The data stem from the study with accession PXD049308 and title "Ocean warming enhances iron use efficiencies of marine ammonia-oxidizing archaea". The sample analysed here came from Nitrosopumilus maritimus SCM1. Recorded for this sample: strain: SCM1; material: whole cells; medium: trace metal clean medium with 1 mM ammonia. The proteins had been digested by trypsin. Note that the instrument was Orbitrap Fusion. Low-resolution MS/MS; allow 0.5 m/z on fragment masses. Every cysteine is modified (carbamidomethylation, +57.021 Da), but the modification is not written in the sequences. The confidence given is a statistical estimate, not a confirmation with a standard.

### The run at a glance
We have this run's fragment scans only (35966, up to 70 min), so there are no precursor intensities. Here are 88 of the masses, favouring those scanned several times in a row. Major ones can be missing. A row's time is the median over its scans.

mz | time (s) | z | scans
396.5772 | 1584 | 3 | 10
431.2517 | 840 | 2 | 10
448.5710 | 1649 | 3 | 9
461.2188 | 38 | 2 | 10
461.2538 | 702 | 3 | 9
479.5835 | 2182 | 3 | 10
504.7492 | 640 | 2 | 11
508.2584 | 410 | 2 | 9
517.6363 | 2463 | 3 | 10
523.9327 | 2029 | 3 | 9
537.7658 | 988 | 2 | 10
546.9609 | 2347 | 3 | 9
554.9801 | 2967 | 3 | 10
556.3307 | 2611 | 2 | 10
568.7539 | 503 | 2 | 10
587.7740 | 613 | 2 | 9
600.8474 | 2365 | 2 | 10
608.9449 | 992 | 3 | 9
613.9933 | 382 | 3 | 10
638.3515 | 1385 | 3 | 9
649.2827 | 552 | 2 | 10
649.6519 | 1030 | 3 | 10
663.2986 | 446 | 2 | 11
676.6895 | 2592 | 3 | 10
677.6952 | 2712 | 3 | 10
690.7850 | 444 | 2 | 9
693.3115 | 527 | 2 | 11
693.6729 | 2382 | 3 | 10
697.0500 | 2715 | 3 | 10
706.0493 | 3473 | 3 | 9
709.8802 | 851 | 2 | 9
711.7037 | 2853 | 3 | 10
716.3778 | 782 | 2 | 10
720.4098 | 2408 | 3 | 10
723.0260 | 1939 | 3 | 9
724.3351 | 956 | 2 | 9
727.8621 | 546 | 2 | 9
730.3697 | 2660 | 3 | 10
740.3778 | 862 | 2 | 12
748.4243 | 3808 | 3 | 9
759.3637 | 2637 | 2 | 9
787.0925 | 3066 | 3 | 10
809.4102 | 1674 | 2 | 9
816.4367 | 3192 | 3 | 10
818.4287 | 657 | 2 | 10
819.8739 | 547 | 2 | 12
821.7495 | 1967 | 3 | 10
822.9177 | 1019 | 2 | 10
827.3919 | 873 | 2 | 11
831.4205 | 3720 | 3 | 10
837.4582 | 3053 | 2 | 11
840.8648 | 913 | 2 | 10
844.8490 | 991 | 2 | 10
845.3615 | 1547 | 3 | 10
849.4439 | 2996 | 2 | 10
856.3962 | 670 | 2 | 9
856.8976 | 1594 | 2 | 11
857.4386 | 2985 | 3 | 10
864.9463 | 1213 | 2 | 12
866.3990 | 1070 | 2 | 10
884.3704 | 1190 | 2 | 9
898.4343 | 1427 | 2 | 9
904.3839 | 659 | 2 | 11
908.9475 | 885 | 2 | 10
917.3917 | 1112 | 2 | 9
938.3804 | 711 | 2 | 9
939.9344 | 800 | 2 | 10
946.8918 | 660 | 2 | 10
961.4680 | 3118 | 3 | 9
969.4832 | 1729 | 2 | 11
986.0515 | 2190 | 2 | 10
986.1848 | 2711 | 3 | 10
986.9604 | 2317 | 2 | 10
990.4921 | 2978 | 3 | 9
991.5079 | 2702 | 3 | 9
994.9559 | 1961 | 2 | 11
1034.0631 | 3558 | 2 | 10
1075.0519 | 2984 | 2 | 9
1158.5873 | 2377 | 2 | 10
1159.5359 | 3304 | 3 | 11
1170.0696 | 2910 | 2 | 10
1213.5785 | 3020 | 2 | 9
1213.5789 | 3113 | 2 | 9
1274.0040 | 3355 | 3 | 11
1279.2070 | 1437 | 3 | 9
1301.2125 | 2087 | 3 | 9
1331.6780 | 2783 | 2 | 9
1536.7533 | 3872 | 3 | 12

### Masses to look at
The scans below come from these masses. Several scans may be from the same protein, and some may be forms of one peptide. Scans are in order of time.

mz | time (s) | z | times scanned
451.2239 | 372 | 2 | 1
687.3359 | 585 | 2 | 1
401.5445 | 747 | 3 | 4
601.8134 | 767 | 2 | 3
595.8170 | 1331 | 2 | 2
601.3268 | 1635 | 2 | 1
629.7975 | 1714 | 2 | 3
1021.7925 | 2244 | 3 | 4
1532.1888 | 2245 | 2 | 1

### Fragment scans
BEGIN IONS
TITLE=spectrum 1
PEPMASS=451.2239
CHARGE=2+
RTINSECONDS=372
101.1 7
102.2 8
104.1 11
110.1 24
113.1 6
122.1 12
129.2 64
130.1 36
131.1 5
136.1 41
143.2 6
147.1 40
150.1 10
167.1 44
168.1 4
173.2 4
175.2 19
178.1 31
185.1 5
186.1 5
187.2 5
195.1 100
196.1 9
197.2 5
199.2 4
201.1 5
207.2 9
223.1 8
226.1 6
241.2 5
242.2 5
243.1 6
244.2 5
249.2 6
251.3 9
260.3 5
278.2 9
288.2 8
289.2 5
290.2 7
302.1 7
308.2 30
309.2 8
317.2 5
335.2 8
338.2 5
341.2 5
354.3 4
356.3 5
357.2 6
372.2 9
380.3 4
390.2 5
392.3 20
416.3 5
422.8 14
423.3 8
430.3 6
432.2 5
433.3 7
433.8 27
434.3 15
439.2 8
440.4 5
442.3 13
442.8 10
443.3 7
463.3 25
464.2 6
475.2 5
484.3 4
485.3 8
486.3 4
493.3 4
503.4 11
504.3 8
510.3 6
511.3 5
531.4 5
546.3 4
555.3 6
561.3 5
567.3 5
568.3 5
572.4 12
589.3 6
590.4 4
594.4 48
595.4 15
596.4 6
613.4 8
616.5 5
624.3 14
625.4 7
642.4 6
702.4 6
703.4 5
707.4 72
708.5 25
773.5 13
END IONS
Interpretation: GHLMAGGMK
Estimated confidence: 99%
Fragment ions: y1+ at 147.1, y2+ at 278.2, y3+ at 335.2, y4+ at 392.3, y5+ at 463.3, y6+ at 594.4, y7+ at 707.4, y8++ at 422.8, b2+ at 195.1, b3+ at 308.2, b4+ at 439.2, b5+ at 510.3, b6+ at 567.3, b7+ at 624.3, y1-H2O+ at 129.2, y3-H2O+ at 317.2, b3-H2O+ at 290.2, a2+ at 167.1, precursor-H2O++ at 442.3, immonium M at 104.1, immonium H at 110.1, y5+ isotope at 464.2, y6+ isotope at 595.4, b7+ isotope at 625.4, y7+ isotope at 708.5

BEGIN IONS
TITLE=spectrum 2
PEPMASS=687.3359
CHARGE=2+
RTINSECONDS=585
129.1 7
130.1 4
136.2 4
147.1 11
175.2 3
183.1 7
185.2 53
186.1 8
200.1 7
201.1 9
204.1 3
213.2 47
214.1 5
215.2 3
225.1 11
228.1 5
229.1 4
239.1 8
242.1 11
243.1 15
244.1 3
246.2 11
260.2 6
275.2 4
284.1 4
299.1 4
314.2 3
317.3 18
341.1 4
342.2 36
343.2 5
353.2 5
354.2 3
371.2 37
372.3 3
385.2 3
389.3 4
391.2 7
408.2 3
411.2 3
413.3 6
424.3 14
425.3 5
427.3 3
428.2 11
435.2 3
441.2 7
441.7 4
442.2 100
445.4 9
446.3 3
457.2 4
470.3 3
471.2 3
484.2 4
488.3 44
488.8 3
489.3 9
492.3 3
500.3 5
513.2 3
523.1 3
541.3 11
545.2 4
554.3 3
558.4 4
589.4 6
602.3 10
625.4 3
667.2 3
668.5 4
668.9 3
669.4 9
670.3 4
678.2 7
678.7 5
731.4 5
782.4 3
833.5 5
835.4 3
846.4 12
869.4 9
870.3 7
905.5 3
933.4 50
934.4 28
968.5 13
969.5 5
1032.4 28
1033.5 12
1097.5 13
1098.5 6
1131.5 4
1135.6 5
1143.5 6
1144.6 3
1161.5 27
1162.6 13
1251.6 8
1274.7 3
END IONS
Interpretation: VLEVSDENPPM[Oxidation]K
Estimated confidence: 99%
Fragment ions: y1+ at 147.1, y3+ at 391.2, y4+ at 488.3, y5+ at 602.3, y6+ at 731.4, y7+ at 846.4, y8+ at 933.4, y9+ at 1032.4, y10+ at 1161.5, y11+ at 1274.7, b2+ at 213.2, b3+ at 342.2, b4+ at 441.2, y1-H2O+ at 129.1, y4-H2O+ at 470.3, y4-NH3+ at 471.2, y10-H2O+ at 1143.5, b6-H2O+ at 625.4, b8-NH3+ at 869.4, a2+ at 185.2, a3+ at 314.2, a4+ at 413.3, a5+ at 500.3, y8+ isotope at 934.4, y9+ isotope at 1033.5, y10+ isotope at 1162.6

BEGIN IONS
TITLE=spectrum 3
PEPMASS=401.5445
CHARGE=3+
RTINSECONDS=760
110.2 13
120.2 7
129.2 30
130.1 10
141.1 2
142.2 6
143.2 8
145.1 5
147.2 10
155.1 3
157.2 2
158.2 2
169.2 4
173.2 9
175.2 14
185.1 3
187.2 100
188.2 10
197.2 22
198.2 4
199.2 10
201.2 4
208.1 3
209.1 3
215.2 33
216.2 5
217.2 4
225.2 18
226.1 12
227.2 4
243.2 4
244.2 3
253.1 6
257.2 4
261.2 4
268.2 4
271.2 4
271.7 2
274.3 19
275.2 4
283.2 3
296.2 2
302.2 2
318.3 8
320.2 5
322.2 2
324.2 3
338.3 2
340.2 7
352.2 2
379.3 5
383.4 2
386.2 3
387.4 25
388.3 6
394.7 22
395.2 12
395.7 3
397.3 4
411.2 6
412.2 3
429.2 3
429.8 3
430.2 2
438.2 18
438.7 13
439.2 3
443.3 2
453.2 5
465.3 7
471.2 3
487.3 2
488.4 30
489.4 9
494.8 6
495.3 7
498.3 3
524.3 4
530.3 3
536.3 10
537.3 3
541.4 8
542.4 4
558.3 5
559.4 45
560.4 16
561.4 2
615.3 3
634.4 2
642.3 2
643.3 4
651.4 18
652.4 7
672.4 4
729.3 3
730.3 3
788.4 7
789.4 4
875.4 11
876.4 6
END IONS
Interpretation: TLISHDAFGNK
Estimated confidence: 99%
Fragment ions: y1+ at 147.2, y2+ at 261.2, y3+ at 318.3, y4+ at 465.3, y5+ at 536.3, y6+ at 651.4, y7+ at 788.4, y7++ at 394.7, y8+ at 875.4, y8++ at 438.2, y9++ at 494.8, b2+ at 215.2, y1-H2O+ at 129.2, b2-H2O+ at 197.2, b4-H2O+ at 397.3, a2+ at 187.2, immonium H at 110.2, immonium F at 120.2, y5+ isotope at 537.3, y6+ isotope at 652.4, y7+ isotope at 789.4, y8+ isotope at 876.4

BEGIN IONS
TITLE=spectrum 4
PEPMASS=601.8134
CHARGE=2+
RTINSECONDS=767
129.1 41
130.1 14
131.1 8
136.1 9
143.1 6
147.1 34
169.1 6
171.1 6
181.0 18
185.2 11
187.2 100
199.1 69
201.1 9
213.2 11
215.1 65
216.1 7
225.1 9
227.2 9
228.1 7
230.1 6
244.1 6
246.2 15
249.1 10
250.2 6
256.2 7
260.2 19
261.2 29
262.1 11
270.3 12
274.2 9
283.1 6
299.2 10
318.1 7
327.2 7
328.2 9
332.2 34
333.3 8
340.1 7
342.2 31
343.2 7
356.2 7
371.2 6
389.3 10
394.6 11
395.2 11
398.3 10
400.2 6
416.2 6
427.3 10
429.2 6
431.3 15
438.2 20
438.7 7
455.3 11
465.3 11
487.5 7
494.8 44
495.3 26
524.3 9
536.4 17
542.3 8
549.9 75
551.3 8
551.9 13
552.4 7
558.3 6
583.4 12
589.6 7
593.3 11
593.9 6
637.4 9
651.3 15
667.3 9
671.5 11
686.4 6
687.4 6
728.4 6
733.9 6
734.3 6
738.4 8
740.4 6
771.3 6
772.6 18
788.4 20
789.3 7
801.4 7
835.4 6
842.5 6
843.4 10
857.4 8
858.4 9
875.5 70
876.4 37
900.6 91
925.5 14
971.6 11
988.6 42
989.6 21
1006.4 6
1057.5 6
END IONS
The same neutral mass as scan 3, in a different charge state and at about the same time. Recurring here: scan 3's y3+, y4+, y5+, y6+, y7+, y8+, y8++ and y9++.
Interpretation: TLISHDAFGNK
Estimated confidence: 99%
Fragment ions: y1+ at 147.1, y2+ at 261.2, y3+ at 318.1, y4+ at 465.3, y5+ at 536.4, y6+ at 651.3, y7+ at 788.4, y8+ at 875.5, y8++ at 438.2, y9+ at 988.6, y9++ at 494.8, y10++ at 551.3, b2+ at 215.1, b3+ at 328.2, b5+ at 552.4, b6+ at 667.3, b7+ at 738.4, y1-H2O+ at 129.1, y2-NH3+ at 244.1, y7-NH3+ at 771.3, a2+ at 187.2, y7+ isotope at 789.3, y8+ isotope at 876.4, y9+ isotope at 989.6

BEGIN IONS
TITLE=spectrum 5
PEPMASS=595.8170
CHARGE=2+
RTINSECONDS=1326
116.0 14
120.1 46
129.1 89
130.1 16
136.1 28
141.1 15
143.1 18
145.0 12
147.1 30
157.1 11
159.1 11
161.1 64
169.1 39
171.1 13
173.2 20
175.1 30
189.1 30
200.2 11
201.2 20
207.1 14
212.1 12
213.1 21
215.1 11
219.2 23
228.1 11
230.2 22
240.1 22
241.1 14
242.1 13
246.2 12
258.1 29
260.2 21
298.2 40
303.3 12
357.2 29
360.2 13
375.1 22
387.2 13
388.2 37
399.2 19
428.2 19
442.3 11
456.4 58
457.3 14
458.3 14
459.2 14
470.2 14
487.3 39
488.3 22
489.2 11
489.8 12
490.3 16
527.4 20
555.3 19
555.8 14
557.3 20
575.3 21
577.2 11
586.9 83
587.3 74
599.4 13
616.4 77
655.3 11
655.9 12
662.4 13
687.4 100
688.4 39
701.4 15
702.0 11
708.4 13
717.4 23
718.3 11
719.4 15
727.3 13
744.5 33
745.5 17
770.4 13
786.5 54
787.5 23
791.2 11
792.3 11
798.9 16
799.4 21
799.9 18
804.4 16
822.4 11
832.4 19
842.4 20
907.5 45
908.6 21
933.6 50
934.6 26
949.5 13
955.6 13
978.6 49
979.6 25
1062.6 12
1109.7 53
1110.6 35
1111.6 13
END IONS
Interpretation: QEFVACPVLK
Estimated confidence: 99%
Fragment ions: y1+ at 147.1, y2+ at 260.2, y4+ at 456.4, y5+ at 616.4, y6+ at 687.4, y7+ at 786.5, y8+ at 933.6, y9+ at 1062.6, b2+ at 258.1, b5+ at 575.3, b7+ at 832.4, y1-H2O+ at 129.1, y5-NH3+ at 599.4, b2-H2O+ at 240.1, b3-H2O+ at 387.2, b3-NH3+ at 388.2, b4-NH3+ at 487.3, b5-H2O+ at 557.3, b6-H2O+ at 717.4, a2+ at 230.2, precursor-H2O++ at 586.9, immonium F at 120.1, y4+ isotope at 457.3, y6+ isotope at 688.4, y7+ isotope at 787.5, y8+ isotope at 934.6

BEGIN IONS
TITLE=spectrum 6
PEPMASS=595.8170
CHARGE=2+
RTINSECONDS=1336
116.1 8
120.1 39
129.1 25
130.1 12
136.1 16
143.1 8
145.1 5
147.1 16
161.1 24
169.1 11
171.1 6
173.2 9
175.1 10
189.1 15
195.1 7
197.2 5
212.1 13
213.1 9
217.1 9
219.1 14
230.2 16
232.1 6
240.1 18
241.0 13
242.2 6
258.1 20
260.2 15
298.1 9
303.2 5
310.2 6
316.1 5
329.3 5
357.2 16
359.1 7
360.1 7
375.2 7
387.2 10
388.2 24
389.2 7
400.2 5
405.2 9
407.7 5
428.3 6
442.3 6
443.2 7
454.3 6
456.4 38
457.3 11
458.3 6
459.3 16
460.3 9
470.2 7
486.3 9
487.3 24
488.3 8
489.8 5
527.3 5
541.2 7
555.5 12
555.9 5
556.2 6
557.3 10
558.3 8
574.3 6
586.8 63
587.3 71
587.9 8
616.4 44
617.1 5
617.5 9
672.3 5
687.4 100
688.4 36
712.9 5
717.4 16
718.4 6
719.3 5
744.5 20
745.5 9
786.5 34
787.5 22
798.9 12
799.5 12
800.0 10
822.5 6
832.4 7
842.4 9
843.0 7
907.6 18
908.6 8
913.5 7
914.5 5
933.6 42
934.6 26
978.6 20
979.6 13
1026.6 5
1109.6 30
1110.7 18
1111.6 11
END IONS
The same precursor as scan 5 and at about the same time. Shared peaks include that scan's b7+, y1+, y2+, y4+, y5+, y6+, y7+ and y8+.
Interpretation: QEFVACPVLK
Estimated confidence: 99%
Fragment ions: y1+ at 147.1, y2+ at 260.2, y4+ at 456.4, y5+ at 616.4, y6+ at 687.4, y7+ at 786.5, y8+ at 933.6, b2+ at 258.1, b3+ at 405.2, b7+ at 832.4, y1-H2O+ at 129.1, b2-H2O+ at 240.1, b3-H2O+ at 387.2, b3-NH3+ at 388.2, b4-H2O+ at 486.3, b4-NH3+ at 487.3, b5-H2O+ at 557.3, b6-H2O+ at 717.4, b8-H2O+ at 913.5, b9-H2O+ at 1026.6, a2+ at 230.2, precursor-H2O++ at 586.8, immonium F at 120.1, b3-NH3+ isotope at 389.2, y4+ isotope at 457.3, b4-NH3+ isotope at 488.3, y6+ isotope at 688.4, y8+ isotope at 934.6

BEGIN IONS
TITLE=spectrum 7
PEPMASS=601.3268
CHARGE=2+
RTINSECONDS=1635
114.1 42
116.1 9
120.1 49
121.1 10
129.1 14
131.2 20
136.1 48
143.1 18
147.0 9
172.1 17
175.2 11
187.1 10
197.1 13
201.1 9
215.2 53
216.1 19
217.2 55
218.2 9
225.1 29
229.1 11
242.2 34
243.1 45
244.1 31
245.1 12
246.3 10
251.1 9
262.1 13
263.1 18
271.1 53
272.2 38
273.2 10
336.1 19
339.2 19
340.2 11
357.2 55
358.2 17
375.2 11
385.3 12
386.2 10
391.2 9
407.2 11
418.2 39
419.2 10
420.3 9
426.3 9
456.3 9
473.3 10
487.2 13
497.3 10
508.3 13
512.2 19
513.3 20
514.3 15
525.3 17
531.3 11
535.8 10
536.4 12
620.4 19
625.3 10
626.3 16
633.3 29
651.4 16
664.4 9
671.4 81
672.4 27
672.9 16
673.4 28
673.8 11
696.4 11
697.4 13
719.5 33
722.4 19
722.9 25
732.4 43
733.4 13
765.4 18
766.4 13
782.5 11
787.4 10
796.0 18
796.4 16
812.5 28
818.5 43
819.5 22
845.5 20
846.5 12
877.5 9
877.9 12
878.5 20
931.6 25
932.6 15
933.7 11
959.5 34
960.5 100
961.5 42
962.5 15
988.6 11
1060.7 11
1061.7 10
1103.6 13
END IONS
Interpretation: LQDIVEEISR
Estimated confidence: 99%
Fragment ions: y1+ at 175.2, y2+ at 262.1, y3+ at 375.2, y5+ at 633.3, y6+ at 732.4, y7+ at 845.5, y8+ at 960.5, b2+ at 242.2, b3+ at 357.2, b2-NH3+ at 225.1, b3-H2O+ at 339.2, b3+ isotope at 358.2, y6+ isotope at 733.4, y7+ isotope at 846.5, y8+ isotope at 961.5

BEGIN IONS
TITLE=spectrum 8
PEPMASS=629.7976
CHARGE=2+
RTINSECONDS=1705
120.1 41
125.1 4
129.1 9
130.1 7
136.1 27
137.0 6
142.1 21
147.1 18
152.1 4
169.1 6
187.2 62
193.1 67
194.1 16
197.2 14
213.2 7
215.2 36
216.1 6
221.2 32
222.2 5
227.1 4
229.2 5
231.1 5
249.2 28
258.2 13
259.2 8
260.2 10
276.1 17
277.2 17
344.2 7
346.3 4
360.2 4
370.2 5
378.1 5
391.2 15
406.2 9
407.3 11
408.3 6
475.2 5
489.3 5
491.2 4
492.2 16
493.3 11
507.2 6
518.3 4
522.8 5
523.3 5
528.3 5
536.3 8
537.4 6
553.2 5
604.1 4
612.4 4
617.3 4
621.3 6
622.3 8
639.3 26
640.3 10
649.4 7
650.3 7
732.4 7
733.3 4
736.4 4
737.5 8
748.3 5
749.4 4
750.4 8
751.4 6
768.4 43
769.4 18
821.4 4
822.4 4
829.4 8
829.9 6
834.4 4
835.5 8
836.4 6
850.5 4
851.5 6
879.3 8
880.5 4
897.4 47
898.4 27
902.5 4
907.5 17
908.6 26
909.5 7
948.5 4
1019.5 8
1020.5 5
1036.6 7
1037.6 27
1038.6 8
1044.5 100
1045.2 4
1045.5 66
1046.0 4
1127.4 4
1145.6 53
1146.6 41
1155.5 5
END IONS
Interpretation: ITFEEFTDEK
Estimated confidence: 99%
Fragment ions: y1+ at 147.1, y2+ at 276.1, y3+ at 391.2, y4+ at 492.2, y5+ at 639.3, y6+ at 768.4, y7+ at 897.4, y8+ at 1044.5, y8++ at 522.8, y9+ at 1145.6, b2+ at 215.2, b4+ at 491.2, y1-H2O+ at 129.1, y2-H2O+ at 258.2, y4-NH3+ at 475.2, y5-NH3+ at 622.3, y7-H2O+ at 879.3, y9-H2O+ at 1127.4, b2-H2O+ at 197.2, b3-H2O+ at 344.2, b7-H2O+ at 850.5, a2+ at 187.2, immonium F at 120.1, y5+ isotope at 640.3, y6+ isotope at 769.4, y7-H2O+ isotope at 880.5, y7+ isotope at 898.4, y9+ isotope at 1146.6

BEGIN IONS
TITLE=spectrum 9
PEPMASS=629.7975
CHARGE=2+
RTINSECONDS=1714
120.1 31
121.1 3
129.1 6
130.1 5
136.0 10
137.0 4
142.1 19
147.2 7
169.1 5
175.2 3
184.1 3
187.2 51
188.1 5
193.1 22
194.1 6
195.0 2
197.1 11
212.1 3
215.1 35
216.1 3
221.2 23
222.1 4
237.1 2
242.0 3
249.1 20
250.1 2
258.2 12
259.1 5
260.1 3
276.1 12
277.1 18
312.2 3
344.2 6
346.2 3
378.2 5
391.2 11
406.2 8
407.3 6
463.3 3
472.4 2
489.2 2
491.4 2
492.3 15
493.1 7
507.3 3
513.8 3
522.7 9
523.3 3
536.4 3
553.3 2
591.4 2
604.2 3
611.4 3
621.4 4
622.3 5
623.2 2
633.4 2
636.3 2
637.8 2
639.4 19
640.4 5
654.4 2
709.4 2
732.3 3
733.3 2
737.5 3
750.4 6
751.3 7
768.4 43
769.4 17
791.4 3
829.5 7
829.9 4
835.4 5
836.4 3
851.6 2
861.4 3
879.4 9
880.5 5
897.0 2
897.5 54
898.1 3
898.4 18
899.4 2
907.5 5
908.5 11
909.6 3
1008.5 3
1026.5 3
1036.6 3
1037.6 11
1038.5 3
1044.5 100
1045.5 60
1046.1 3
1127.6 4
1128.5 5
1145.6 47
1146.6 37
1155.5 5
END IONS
Same precursor as scan 8 and at about the same time. Shared peaks include that scan's y3+, y4+, y5+, y6+, y7+, y8+, y8++ and y9+.
Interpretation: ITFEEFTDEK
Estimated confidence: 99%
Fragment ions: y1+ at 147.2, y2+ at 276.1, y3+ at 391.2, y4+ at 492.3, y5+ at 639.4, y6+ at 768.4, y7+ at 897.5, y8+ at 1044.5, y8++ at 522.7, y9+ at 1145.6, b2+ at 215.1, b4+ at 491.4, y1-H2O+ at 129.1, y2-H2O+ at 258.2, y5-NH3+ at 622.3, y6-NH3+ at 751.3, y7-H2O+ at 879.4, y8-H2O+ at 1026.5, y9-H2O+ at 1127.6, y9-NH3+ at 1128.5, b2-H2O+ at 197.1, b3-H2O+ at 344.2, a2+ at 187.2, a4+ at 463.3, immonium F at 120.1, y5-NH3+ isotope at 623.2, y5+ isotope at 640.4, y6+ isotope at 769.4, y8+ isotope at 1045.5, y9+ isotope at 1146.6

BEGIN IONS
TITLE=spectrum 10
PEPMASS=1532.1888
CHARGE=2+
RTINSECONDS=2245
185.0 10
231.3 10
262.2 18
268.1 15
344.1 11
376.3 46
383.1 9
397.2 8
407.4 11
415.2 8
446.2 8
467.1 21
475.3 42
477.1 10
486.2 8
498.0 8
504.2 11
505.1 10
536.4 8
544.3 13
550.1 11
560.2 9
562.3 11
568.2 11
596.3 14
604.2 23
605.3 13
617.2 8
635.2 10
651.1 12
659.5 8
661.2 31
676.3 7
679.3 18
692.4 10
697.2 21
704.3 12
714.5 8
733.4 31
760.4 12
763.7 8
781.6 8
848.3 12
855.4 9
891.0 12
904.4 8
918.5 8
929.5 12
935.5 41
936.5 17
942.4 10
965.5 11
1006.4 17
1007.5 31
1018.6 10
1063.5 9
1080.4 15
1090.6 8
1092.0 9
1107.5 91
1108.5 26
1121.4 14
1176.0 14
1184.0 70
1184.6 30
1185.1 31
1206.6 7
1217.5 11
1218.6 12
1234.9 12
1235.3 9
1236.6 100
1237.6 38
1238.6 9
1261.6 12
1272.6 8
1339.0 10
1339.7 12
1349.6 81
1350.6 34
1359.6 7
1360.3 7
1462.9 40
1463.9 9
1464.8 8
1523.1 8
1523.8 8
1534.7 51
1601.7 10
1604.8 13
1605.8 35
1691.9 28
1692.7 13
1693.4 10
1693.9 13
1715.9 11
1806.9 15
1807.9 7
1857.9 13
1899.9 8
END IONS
Interpretation: TSYDETPSTEFNSAALLETASDEEVNSR
Estimated confidence: 99%
Fragment ions: y2+ at 262.2, y3+ at 376.3, y4+ at 475.3, y5+ at 604.2, y6+ at 733.4, y7+ at 848.3, y8+ at 935.5, y9+ at 1006.4, y10+ at 1107.5, y11+ at 1236.6, y12+ at 1349.6, y13+ at 1462.9, y15+ at 1604.8, y16+ at 1691.9, y20++ at 1092.0, y22++ at 1184.0, y23++ at 1234.9, b4+ at 467.1, b5+ at 596.3, b6+ at 697.2, b15+ at 1601.7, y10-NH3+ at 1090.6, y11-H2O+ at 1218.6, b6-H2O+ at 679.3, precursor-H2O++ at 1523.1, y8+ isotope at 936.5, y10+ isotope at 1108.5, y11+ isotope at 1237.6, y12+ isotope at 1350.6, y13+ isotope at 1463.9, y16+ isotope at 1692.7

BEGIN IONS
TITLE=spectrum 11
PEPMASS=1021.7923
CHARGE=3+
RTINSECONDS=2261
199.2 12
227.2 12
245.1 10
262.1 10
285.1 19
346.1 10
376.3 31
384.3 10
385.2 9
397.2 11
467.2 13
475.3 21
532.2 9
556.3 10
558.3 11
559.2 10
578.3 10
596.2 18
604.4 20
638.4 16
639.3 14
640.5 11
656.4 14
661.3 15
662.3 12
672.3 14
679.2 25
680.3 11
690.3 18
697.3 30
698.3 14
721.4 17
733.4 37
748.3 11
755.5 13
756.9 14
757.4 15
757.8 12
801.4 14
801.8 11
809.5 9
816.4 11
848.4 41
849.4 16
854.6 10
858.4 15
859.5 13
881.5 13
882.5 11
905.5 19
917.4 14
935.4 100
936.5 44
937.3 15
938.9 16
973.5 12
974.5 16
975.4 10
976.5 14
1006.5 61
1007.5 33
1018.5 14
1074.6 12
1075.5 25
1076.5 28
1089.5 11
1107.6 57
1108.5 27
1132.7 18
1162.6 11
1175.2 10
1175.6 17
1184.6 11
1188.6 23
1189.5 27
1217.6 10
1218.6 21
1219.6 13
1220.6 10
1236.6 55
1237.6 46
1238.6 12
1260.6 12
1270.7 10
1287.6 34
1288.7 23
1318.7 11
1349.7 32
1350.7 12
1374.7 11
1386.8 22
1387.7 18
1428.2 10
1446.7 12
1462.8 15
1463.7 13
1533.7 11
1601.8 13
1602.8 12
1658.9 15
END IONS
The same neutral mass as scan 10, in a different charge state and at about the same time. Shared peaks include that scan's y6+, y7+, y8+, y9+, y10+, y11+, y12+ and y13+.
Interpretation: TSYDETPSTEFNSAALLETASDEEVNSR
Estimated confidence: 99%
Fragment ions: y2+ at 262.1, y3+ at 376.3, y4+ at 475.3, y5+ at 604.4, y6+ at 733.4, y7+ at 848.4, y8+ at 935.4, y9+ at 1006.5, y10+ at 1107.6, y11+ at 1236.6, y12+ at 1349.7, y13+ at 1462.8, y14+ at 1533.7, b4+ at 467.2, b5+ at 596.2, b6+ at 697.3, b8+ at 881.5, b15+ at 1601.8, b15++ at 801.4, y2-NH3+ at 245.1, y8-H2O+ at 917.4, y10-H2O+ at 1089.5, y11-H2O+ at 1218.6, b5-H2O+ at 578.3, b14-H2O++ at 756.9, b17-H2O++ at 905.5, b6+ isotope at 698.3, y7+ isotope at 849.4, y8+ isotope at 936.5, y9+ isotope at 1007.5, y11+ isotope at 1237.6, y12+ isotope at 1350.7, y13+ isotope at 1463.7, b15+ isotope at 1602.8

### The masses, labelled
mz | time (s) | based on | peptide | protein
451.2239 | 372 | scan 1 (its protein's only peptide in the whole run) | GHLMAGGMK | Roadblock/LAMTOR2 domain-containing protein (A9A3F3) (rests on one peptide)
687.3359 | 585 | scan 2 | VLEVSDENPPM[Oxidation]K | Uncharacterized protein (A9A5M1)
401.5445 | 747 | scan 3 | TLISHDAFGNK | Uncharacterized protein (A9A5M1)
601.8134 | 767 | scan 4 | TLISHDAFGNK | Uncharacterized protein (A9A5M1)
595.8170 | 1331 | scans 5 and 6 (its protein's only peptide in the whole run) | QEFVACPVLK | Uncharacterized protein (A9A3C6) (rests on one peptide)
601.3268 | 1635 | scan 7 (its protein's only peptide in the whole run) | LQDIVEEISR | Nitrogen regulatory protein P-II (A9A196) (rests on one peptide)
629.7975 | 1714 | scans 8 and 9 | ITFEEFTDEK | Uncharacterized protein (A9A5M1)
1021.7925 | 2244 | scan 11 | TSYDETPSTEFNSAALLETASDEEVNSR | Uncharacterized protein (A9A5M1)
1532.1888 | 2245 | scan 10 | TSYDETPSTEFNSAALLETASDEEVNSR | Uncharacterized protein (A9A5M1)

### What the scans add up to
- Scans 2, 3, 4, 8, 9, 10 and 11: 4 peptides of Uncharacterized protein (Nmar_0836, A9A5M1). These scans cover residues 122-170 and 176-187 of its 268 residues.